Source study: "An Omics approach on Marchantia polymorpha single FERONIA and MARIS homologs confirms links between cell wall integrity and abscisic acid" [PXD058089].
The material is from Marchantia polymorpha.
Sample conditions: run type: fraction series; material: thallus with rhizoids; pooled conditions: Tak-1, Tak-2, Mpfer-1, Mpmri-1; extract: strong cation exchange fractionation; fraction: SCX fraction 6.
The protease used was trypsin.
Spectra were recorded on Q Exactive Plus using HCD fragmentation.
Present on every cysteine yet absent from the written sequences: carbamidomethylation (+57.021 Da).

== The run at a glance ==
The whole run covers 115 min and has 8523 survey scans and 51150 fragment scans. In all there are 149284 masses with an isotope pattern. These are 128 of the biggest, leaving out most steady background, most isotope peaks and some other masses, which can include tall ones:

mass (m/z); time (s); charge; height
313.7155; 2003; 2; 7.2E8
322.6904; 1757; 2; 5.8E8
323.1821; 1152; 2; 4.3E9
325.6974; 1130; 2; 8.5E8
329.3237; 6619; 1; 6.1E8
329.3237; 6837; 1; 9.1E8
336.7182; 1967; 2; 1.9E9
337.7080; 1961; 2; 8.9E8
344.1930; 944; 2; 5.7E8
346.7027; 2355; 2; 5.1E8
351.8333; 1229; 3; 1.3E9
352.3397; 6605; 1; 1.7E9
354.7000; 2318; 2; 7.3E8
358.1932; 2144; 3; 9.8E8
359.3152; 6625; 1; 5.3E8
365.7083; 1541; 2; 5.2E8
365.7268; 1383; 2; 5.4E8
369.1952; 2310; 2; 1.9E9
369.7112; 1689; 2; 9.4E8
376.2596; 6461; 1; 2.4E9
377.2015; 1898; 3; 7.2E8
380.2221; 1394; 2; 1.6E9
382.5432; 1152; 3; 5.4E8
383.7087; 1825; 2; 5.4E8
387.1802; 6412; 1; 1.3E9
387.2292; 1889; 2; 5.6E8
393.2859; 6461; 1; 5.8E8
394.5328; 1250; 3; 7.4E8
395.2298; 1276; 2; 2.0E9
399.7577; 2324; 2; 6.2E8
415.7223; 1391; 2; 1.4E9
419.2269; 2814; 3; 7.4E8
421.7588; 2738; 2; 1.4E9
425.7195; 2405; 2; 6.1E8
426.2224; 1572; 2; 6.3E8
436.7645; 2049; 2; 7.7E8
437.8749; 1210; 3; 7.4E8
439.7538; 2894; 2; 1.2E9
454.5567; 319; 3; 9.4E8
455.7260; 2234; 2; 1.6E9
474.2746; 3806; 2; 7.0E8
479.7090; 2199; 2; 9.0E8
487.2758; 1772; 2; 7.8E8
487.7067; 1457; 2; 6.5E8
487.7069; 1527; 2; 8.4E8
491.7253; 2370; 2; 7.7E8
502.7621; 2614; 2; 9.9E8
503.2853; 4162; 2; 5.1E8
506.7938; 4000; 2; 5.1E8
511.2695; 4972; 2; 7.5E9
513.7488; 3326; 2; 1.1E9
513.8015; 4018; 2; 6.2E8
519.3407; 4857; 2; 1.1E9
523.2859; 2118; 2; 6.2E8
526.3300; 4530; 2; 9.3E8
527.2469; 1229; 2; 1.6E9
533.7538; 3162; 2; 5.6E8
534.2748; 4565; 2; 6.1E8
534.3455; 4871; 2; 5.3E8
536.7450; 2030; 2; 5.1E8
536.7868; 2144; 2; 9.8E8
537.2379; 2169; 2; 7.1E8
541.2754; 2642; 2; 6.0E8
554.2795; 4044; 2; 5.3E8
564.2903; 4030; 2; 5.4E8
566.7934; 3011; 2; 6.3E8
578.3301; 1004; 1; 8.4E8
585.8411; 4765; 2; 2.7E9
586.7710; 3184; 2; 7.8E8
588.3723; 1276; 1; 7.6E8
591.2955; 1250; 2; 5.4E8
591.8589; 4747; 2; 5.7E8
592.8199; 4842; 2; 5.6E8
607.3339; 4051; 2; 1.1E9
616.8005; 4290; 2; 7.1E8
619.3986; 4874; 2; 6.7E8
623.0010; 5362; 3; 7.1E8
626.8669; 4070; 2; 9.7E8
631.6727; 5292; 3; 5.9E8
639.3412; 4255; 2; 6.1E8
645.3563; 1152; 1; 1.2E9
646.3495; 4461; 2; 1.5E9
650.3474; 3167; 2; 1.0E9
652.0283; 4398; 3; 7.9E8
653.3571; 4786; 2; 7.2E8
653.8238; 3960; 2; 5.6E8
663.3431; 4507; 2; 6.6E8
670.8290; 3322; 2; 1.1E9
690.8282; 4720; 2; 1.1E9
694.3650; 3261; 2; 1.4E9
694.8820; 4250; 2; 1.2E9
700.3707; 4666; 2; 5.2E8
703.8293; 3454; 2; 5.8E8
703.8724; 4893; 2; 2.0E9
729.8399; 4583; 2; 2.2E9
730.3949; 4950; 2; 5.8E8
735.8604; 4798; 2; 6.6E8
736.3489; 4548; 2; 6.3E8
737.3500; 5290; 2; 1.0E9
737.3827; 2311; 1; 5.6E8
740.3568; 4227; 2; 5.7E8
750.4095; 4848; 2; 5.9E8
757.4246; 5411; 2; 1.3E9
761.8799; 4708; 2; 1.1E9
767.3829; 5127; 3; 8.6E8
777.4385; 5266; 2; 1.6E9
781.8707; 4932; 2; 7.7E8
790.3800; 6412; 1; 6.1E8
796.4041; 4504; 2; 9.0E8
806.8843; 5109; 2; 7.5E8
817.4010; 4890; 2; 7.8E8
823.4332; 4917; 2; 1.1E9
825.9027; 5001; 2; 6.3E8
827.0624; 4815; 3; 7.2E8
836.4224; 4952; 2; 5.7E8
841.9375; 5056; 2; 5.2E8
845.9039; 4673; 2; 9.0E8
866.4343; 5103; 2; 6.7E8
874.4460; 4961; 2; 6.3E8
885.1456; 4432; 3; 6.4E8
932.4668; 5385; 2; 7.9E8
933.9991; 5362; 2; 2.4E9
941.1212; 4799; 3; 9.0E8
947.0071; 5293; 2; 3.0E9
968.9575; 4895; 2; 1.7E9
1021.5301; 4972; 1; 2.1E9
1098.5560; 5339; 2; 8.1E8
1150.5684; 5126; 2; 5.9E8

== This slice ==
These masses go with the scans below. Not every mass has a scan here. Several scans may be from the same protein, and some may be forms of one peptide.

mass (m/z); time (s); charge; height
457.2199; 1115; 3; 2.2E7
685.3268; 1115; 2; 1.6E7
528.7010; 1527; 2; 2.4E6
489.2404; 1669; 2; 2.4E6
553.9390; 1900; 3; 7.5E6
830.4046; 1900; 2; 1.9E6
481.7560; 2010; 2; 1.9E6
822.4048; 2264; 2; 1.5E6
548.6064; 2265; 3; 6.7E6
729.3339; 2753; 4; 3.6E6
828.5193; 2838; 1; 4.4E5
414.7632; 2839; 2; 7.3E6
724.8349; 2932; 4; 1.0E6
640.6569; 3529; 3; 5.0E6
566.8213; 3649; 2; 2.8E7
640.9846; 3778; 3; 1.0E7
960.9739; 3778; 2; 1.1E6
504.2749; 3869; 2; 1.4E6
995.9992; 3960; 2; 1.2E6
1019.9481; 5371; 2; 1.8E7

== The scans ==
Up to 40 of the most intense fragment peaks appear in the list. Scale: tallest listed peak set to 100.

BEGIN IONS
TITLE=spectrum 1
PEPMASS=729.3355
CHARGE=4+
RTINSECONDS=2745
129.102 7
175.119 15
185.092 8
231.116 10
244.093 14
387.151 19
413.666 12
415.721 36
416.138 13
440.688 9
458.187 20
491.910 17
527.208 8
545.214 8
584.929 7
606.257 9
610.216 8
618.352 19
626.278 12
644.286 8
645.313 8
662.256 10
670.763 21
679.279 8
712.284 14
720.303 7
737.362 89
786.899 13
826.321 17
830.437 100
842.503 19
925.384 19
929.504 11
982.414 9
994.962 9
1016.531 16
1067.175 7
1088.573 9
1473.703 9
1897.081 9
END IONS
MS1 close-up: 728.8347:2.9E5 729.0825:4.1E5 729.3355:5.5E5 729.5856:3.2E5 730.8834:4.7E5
Peaks accounted for: y1 (175.119); y5 (618.352); y7 (830.437); y7 2+ (415.721); y8 (929.504); y9 (1016.531); y12 2+ (645.313); y14 (1473.703); y14 2+ (737.362); y14 3+ (491.910); y15 2+ (786.899); b4 (527.208); b6 (712.284); b7 (826.321); b7 2+ (413.666); b8 (925.384); b9 (982.414); b11 2+ (606.257); b12 2+ (670.763); b13 2+ (720.303); b12-NH3 2+ (662.256); int. PS (185.092); int. NE (244.093); int. PSSD (387.151); int. GDNE (416.138); int. DNEV (458.187)
Leading candidate: NM[Oxidation]HQNANVGDNEVPSSDASVPDTDVKR isolated at M+2 [probable] or NMH[Oxidation]QNANVGDNEVPSSDASVPDTDVKR isolated at M+2 [unlikely]

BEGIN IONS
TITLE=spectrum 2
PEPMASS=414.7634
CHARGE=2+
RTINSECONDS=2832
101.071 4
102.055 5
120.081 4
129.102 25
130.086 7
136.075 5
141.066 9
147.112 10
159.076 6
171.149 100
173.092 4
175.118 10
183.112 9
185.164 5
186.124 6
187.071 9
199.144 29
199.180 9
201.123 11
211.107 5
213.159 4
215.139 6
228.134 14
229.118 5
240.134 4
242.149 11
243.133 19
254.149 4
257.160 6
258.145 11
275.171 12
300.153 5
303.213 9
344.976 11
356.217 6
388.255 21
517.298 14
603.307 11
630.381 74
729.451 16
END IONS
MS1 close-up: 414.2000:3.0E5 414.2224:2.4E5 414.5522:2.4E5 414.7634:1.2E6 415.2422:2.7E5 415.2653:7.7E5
Peaks accounted for: y1 (147.112); y2 (275.171); y3 (388.255); y4 (517.298); y5 (630.381); y6 (729.451); b2 (199.144); y1-H2O (129.102); y1-NH3 (130.086); y2-H2O (257.160); y2-NH3 (258.145); a2 (171.149); int. VL-CO (185.164); int. VL (213.159); int. LE-CO (215.139); int. LQ (242.149); int. LE (243.133); int. LEL (356.217); immonium Q (101.071); immonium E (102.055)
Leading candidate: VVLELQK [confident]

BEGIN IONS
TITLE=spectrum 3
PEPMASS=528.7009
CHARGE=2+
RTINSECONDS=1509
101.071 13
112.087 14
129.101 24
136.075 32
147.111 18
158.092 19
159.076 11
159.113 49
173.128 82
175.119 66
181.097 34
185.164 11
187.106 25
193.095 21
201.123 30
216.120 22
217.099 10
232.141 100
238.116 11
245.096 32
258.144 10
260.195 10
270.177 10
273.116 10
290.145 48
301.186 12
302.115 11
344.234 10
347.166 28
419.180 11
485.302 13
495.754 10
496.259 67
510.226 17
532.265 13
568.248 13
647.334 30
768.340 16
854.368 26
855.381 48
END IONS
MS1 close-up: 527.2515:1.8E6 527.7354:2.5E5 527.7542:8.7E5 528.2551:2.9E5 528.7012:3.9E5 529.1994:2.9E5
Peaks accounted for: no assignments
Leading candidate: none found

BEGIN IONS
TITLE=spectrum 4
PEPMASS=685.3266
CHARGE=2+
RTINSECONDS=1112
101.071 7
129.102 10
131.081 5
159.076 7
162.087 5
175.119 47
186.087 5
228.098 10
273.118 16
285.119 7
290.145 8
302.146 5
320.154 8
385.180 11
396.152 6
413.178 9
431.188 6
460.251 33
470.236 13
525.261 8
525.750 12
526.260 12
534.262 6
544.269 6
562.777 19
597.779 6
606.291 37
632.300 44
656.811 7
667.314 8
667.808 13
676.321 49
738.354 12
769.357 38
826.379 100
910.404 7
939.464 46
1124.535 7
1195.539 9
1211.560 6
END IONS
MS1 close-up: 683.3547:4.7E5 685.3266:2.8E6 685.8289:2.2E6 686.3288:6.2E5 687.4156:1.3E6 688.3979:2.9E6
Peaks accounted for: y1 (175.119); y2 (290.145); y4 (460.251); y6 (632.300); y7 (769.357); y7 2+ (385.180); y8 (826.379); y9 (939.464); y9 2+ (470.236); y10 2+ (534.262); y11 (1124.535); y11 2+ (562.777); y12 (1211.560); y12 2+ (606.291); y13 2+ (656.811); b2 (159.076); b5 (431.188); b6 (544.269); b8 (738.354); b10 (910.404); b13 (1195.539); y2-NH3 (273.118); y10-H2O 2+ (525.261); y10-NH3 2+ (525.750); y12-NH3 2+ (597.779); b3-H2O (228.098); b4-H2O (285.119); b5-H2O (413.178); b6-H2O (526.260); a2 (131.081); precursor-H2O 2+ (676.321); int. GQ (186.087); immonium Q (101.071)
Leading candidate: GTSGQLGHGDAVDR [confident]

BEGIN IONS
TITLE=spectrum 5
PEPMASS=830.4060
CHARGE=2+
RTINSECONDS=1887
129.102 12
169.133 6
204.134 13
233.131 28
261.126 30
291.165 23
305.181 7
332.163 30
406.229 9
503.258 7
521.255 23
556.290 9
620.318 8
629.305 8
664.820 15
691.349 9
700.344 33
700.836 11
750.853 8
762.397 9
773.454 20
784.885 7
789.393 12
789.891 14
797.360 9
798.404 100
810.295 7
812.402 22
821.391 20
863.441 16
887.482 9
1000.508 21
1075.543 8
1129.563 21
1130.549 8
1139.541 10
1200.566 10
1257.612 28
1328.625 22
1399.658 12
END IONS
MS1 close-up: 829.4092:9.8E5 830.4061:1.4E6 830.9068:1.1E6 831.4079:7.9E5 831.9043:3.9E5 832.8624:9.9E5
Peaks accounted for: y2 (204.134); y3 (291.165); y5 (521.255); y6 (620.318); y7 (691.349); y8 (762.397); y9 (863.441); y10 (1000.508); y11 (1129.563); y12 (1200.566); y13 (1257.612); y13 2+ (629.305); y14 (1328.625); y14 2+ (664.820); y15 (1399.658); y15 2+ (700.344); b2 (261.126); b3 (332.163); b8 (797.360); b12 (1139.541); y1-H2O (129.102); b12-CH4SO (1075.543); a2 (233.131); precursor-CH4SO 2+ (798.404); precursor-H2O 2+ (821.391)
Leading candidate: M[Oxidation]LAAGAEHTAAVTESGK [confident]

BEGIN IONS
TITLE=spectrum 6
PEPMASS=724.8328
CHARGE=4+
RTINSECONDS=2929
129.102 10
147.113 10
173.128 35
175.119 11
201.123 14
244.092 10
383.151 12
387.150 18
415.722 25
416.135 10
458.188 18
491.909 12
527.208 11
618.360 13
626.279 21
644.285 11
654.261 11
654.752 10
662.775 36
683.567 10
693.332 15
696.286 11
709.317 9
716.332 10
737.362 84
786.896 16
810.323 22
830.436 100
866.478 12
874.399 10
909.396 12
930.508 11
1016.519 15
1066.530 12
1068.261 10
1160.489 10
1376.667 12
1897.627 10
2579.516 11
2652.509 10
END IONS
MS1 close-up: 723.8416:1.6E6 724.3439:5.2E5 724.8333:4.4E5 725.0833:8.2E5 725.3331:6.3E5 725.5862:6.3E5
Peaks accounted for: y1 (175.119); y5 (618.360); y7 (830.436); y7 2+ (415.722); y13 (1376.667); y14 2+ (737.362); y14 3+ (491.909); y15 2+ (786.896); b3 (383.151); b6 (696.286); b7 (810.323); b8 (909.396); b12 2+ (662.775); b12-NH3 2+ (654.261); int. NE (244.092); int. PSSD (387.150); int. DNEV (458.188)
Leading candidate: NMHQNANVGDNEVPSSDASVPDTDVKR [probable]

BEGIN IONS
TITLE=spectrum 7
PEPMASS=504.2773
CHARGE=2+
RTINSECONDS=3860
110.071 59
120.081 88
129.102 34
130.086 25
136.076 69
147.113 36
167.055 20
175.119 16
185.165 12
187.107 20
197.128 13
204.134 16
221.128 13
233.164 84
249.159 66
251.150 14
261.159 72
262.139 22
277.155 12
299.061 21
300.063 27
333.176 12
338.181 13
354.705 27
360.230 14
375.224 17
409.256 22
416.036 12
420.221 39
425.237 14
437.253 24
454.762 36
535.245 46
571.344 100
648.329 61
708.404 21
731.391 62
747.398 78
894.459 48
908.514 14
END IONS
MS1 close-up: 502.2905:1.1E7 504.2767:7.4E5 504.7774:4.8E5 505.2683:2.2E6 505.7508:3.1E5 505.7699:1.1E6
Peaks accounted for: y1 (175.119); y4 (420.221); y5 (535.245); y6 (648.329); y7 (747.398); y8 (894.459); b2 (261.159); b3 (360.230); a2 (233.164); immonium F (120.081)
Leading candidate: LFVIDGSTR [probable]

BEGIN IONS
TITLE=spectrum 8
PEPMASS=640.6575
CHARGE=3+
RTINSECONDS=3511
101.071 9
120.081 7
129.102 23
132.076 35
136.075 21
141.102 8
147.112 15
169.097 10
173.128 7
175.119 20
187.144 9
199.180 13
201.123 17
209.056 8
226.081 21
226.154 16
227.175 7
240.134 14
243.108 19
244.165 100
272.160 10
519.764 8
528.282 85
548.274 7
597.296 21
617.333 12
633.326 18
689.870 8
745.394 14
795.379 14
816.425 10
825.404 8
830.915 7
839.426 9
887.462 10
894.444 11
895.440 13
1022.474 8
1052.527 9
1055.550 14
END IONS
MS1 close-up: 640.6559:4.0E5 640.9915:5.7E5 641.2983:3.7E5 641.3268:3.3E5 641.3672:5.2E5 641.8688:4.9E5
Peaks accounted for: y1 (147.112); y2 (244.165); y9 2+ (519.764); y10 2+ (548.274); y12 2+ (633.326); y13 2+ (689.870); y16 2+ (839.426); b2 (243.108); y1-H2O (129.102); y2-H2O (226.154); y16-NH3 2+ (830.915); y17-H2O 2+ (894.444); b2-NH3 (226.081); immonium Q (101.071)
Leading candidate: NQNGQLGLGHNEDSLVPK [probable]

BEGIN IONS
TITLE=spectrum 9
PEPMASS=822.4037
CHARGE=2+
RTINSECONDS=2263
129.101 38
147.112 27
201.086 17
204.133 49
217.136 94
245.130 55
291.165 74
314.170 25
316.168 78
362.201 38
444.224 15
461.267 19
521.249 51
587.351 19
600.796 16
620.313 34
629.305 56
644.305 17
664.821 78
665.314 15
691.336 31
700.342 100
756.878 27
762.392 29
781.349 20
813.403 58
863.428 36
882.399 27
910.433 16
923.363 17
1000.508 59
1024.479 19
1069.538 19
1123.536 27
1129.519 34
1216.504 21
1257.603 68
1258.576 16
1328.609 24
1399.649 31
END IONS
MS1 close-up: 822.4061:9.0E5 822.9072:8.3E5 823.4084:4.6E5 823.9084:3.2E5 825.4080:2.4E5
Against scan 5, this peptide measures about 16.00 Da lighter. Shared peaks include that scan's y9, y10, y13, y13 2+, y14, y14 2+, y15 and y15 2+. Moved by the same mass: scan 5's b8 to 781.349, b12 to 1123.536.
Peaks accounted for: y1 (147.112); y2 (204.133); y3 (291.165); y5 (521.249); y6 (620.313); y8 (762.392); y9 (863.428); y10 (1000.508); y11 (1129.519); y12 2+ (600.796); y13 (1257.603); y13 2+ (629.305); y14 (1328.609); y14 2+ (664.821); y15 (1399.649); y15 2+ (700.342); y16 2+ (756.878); b2 (245.130); b3 (316.168); b5 (444.224); b7 (644.305); b8 (781.349); b9 (882.399); b11 (1024.479); b12 (1123.536); y1-H2O (129.101); y15-H2O 2+ (691.336); a2 (217.136); precursor-H2O 2+ (813.403); int. AE (201.086)
Leading candidate: MLAAGAEHTAAVTESGK [confident]

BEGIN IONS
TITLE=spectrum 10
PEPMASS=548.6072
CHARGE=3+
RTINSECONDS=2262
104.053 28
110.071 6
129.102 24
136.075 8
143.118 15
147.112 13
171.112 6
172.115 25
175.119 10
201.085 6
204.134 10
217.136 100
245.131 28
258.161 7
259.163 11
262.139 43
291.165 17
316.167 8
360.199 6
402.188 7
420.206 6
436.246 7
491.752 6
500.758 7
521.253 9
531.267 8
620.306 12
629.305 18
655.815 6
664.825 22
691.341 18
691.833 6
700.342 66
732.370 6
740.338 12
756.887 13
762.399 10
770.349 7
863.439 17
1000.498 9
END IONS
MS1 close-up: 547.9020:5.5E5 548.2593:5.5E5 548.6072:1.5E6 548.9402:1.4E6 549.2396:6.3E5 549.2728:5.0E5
The same neutral mass as scan 9, at another charge and at about the same time. The peaks in common include scan 9's y5, y8, y9, y10, y13 2+, y14 2+, y15 2+ and y16 2+.
Peaks accounted for: y1 (147.112); y2 (204.134); y3 (291.165); y4 (420.206); y5 (521.253); y8 (762.399); y9 (863.439); y10 (1000.498); y10 2+ (500.758); y13 2+ (629.305); y14 2+ (664.825); y15 2+ (700.342); y16 2+ (756.887); b2 (245.131); b3 (316.167); y1-H2O (129.102); y10-H2O 2+ (491.752); y13-H2O 2+ (620.306); y14-H2O 2+ (655.815); y15-H2O 2+ (691.341); y15-NH3 2+ (691.833); b16-H2O 2+ (740.338); a2 (217.136); int. AV-CO (143.118); int. AV (171.112); int. AE (201.085); immonium M (104.053); immonium H (110.071)
Leading candidate: MLAAGAEHTAAVTESGK [confident]

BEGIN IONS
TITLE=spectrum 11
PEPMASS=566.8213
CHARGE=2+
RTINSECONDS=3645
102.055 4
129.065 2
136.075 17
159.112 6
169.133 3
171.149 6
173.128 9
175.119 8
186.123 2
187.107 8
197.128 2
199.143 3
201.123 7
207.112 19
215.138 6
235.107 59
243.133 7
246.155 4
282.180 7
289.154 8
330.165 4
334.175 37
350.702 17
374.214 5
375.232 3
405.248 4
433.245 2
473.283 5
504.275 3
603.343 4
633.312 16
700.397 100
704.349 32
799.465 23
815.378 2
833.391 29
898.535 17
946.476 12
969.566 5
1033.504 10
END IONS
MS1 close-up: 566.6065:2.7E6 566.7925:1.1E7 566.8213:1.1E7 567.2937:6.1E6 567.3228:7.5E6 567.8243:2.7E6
Peaks accounted for: y1 (175.119); y3 (375.232); y4 (504.275); y5 (603.343); y6 (700.397); y6 2+ (350.702); y7 (799.465); y8 (898.535); y9 (969.566); b2 (235.107); b3 (334.175); b4 (433.245); a2 (207.112); a4 (405.248); int. VP-CO (169.133); int. VV-CO (171.149); int. TV-CO (173.128); int. VP (197.128); int. VV (199.143); int. TV (201.123); int. VET (330.165); immonium E (102.055); immonium Y (136.075)
Leading candidate: YAVVPVETVR [confident]
Probable second peptide in the scan: VSLEACVQAR, charge 2, m/z 566.79; its peaks: b2 (187.107); y2 (246.155); y3 (374.214); y4 (473.283); y5 (633.312); y6 (704.349); y7 (833.391); y8 (946.476); y9 (1033.504)

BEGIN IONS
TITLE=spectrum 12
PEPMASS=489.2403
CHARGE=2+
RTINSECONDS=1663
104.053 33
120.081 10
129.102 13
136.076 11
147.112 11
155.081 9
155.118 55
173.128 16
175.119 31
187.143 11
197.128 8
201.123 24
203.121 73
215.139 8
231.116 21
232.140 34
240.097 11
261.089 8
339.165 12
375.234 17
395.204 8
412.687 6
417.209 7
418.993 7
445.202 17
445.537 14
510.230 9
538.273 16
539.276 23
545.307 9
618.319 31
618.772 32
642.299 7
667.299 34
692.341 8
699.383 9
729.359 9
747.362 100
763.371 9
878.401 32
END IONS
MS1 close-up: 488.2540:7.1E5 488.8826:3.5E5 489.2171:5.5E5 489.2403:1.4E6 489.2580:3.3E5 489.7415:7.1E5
Peaks accounted for: y1 (175.119); y3 (375.234); y5 (618.319); y6 (747.362); y7 (878.401); b2 (231.116); a2 (203.121); int. SL-CO (173.128); int. SL (201.123); int. ME (261.089); immonium M (104.053)
Leading candidate: VMEQDSLR [confident]

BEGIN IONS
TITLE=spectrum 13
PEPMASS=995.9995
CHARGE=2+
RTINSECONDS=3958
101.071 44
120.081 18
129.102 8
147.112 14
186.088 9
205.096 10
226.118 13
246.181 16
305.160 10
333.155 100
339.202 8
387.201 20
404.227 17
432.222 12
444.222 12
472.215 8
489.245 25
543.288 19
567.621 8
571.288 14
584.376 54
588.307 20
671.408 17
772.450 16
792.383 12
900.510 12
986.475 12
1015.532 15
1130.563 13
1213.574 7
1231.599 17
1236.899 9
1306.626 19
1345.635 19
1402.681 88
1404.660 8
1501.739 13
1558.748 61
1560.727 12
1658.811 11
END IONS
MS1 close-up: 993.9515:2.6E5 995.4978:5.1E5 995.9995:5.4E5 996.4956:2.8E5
Peaks accounted for: y1 (147.112); y2 (246.181); y5 (584.376); y6 (671.408); y7 (772.450); y8 (900.510); y9 (1015.532); y10 (1130.563); y11 (1231.599); y12 (1345.635); y13 (1402.681); y14 (1501.739); y15 (1558.748); b2 (205.096); b3 (333.155); b4 (432.222); b5 (489.245); b6 (588.307); y1-H2O (129.102); b5-NH3 (472.215); b6-NH3 (571.288); a3 (305.160); a4 (404.227); precursor-H2O 2+ (986.475); int. GQ (186.088); int. PQ (226.118); int. PQL (339.202); immonium Q (101.071); immonium F (120.081)
Leading candidate: FGQVGVGNTDDQTSPQLVK isolated at M+1 [confident]

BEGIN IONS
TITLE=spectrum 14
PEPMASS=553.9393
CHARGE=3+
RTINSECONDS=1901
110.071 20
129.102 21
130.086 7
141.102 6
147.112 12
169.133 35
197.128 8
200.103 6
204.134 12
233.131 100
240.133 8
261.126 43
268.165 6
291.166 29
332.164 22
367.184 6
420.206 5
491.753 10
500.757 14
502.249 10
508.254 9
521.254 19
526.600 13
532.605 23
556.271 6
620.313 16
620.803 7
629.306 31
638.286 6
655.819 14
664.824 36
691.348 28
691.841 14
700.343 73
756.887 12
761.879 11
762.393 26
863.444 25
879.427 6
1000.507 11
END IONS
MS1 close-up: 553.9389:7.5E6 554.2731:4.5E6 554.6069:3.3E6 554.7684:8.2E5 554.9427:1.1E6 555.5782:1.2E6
The same neutral mass as scan 5, in a different charge state and at about the same time. The peaks in common include that scan's y3, y5, y8, y9, y10, y13 2+, y14 2+ and y15 2+.
Peaks accounted for: y1 (147.112); y2 (204.134); y3 (291.166); y4 (420.206); y5 (521.254); y8 (762.393); y9 (863.444); y10 (1000.507); y10 2+ (500.757); y13 2+ (629.306); y14 2+ (664.824); y15 2+ (700.343); y16 2+ (756.887); b2 (261.126); b3 (332.164); b13 2+ (620.803); y1-H2O (129.102); y1-NH3 (130.086); y10-H2O 2+ (491.753); y11-H2O 2+ (556.271); y14-H2O 2+ (655.819); b2-CH4SO (197.128); b3-CH4SO (268.165); a2 (233.131); precursor-CH4SO 3+ (532.605); int. AAG (200.103); immonium H (110.071)
Leading candidate: M[Oxidation]LAAGAEHTAAVTESGK [confident]

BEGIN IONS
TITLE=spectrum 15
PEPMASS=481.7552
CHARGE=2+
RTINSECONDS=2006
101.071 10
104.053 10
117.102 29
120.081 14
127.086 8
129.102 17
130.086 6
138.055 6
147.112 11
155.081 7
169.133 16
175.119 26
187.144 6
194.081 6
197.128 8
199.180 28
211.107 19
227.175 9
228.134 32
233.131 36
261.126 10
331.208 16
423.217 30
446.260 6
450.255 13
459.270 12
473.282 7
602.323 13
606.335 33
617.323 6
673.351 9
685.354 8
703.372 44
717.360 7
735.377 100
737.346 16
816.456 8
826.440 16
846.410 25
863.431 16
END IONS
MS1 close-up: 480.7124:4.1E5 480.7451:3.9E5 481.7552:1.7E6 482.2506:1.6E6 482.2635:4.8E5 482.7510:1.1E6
Peaks accounted for: y1 (175.119); y3 (331.208); y4 (459.270); y5 (606.335); y6 (735.377); y7 (863.431); b2 (228.134); y6-H2O (717.360); y7-NH3 (846.410); y7-H2O 2+ (423.217); b2-NH3 (211.107); immonium Q (101.071); immonium F (120.081)
Leading candidate: VQEFQGVR [confident]

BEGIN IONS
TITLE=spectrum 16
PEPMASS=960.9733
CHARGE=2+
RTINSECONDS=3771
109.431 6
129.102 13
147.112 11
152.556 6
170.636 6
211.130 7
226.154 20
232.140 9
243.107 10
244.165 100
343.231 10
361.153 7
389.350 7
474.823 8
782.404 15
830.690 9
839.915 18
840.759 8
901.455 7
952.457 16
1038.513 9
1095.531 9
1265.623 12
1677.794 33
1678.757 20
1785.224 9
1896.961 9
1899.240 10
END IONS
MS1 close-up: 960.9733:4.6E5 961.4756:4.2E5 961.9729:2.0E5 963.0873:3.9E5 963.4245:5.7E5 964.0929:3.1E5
Against scan 8, this peptide measures about 0.98 Da heavier. Shared peaks include scan 8's b2, y1 and y2. Shifted by that mass, divided by the ion's charge: that scan's y16 2+ to 839.915.
Peaks accounted for: y1 (147.112); y2 (244.165); y3 (343.231); y8 (901.455); y9 (1038.513); y10 (1095.531); y15 2+ (782.404); y16 2+ (839.915); b2 (243.107); y1-H2O (129.102); y2-H2O (226.154); precursor-NH3 2+ (952.457)
Leading candidate: NQN[Deamidated]GQLGLGHNEDSLVPK [probable]

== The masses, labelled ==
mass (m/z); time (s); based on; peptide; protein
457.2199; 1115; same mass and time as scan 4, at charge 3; GTSGQLGHGDAVDR; RCC1-like domain-containing protein (A0A2R6XCI8)
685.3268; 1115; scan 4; GTSGQLGHGDAVDR; RCC1-like domain-containing protein (A0A2R6XCI8)
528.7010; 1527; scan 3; unlabelled; -
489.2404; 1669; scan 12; VMEQDSLR; Urease accessory protein G (A0A2R6W8L0)
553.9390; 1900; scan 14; M[Oxidation]LAAGAEHTAAVTESGK; RCC1-like domain-containing protein (A0A2R6XCI8)
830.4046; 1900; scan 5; M[Oxidation]LAAGAEHTAAVTESGK; RCC1-like domain-containing protein (A0A2R6XCI8)
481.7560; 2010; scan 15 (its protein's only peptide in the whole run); VQEFQGVR; Cytochrome P450 (A0A176W3V8) (rests on one peptide)
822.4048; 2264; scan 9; MLAAGAEHTAAVTESGK; RCC1-like domain-containing protein (A0A2R6XCI8)
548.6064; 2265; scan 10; MLAAGAEHTAAVTESGK; RCC1-like domain-containing protein (A0A2R6XCI8)
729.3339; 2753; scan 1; NM[Oxidation]HQNANVGDNEVPSSDASVPDTDVKR isolated at M+2 (site uncertain); RCC1-like domain-containing protein (A0A2R6XCI8)
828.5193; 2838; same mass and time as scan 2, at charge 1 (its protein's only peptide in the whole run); VVLELQK; PDZ domain-containing protein (A0A176WN46) (rests on one peptide)
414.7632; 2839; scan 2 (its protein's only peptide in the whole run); VVLELQK; PDZ domain-containing protein (A0A176WN46) (rests on one peptide)
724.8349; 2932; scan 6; NMHQNANVGDNEVPSSDASVPDTDVKR; RCC1-like domain-containing protein (A0A2R6XCI8)
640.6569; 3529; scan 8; NQNGQLGLGHNEDSLVPK; RCC1-like domain-containing protein (A0A2R6XCI8)
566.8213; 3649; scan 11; YAVVPVETVR; RCC1-like domain-containing protein (A0A2R6XCI8)
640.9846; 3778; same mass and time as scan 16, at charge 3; NQN[Deamidated]GQLGLGHNEDSLVPK; RCC1-like domain-containing protein (A0A2R6XCI8)
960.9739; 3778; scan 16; NQN[Deamidated]GQLGLGHNEDSLVPK; RCC1-like domain-containing protein (A0A2R6XCI8)
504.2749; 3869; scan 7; LFVIDGSTR; -
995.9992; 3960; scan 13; FGQVGVGNTDDQTSPQLVK isolated at M+1; RCC1-like domain-containing protein (A0A2R6XCI8)
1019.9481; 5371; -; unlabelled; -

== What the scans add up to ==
- Scans 1, 4, 5, 6, 8, 9, 10, 11, 13, 14 and 16: 6 peptides of RCC1-like domain-containing protein (MARPO_0023s0125, A0A2R6XCI8). These scans cover residues 146-163, 175-191, 304-322, 354-367, 406-415 and 420-446 of its 451 residues.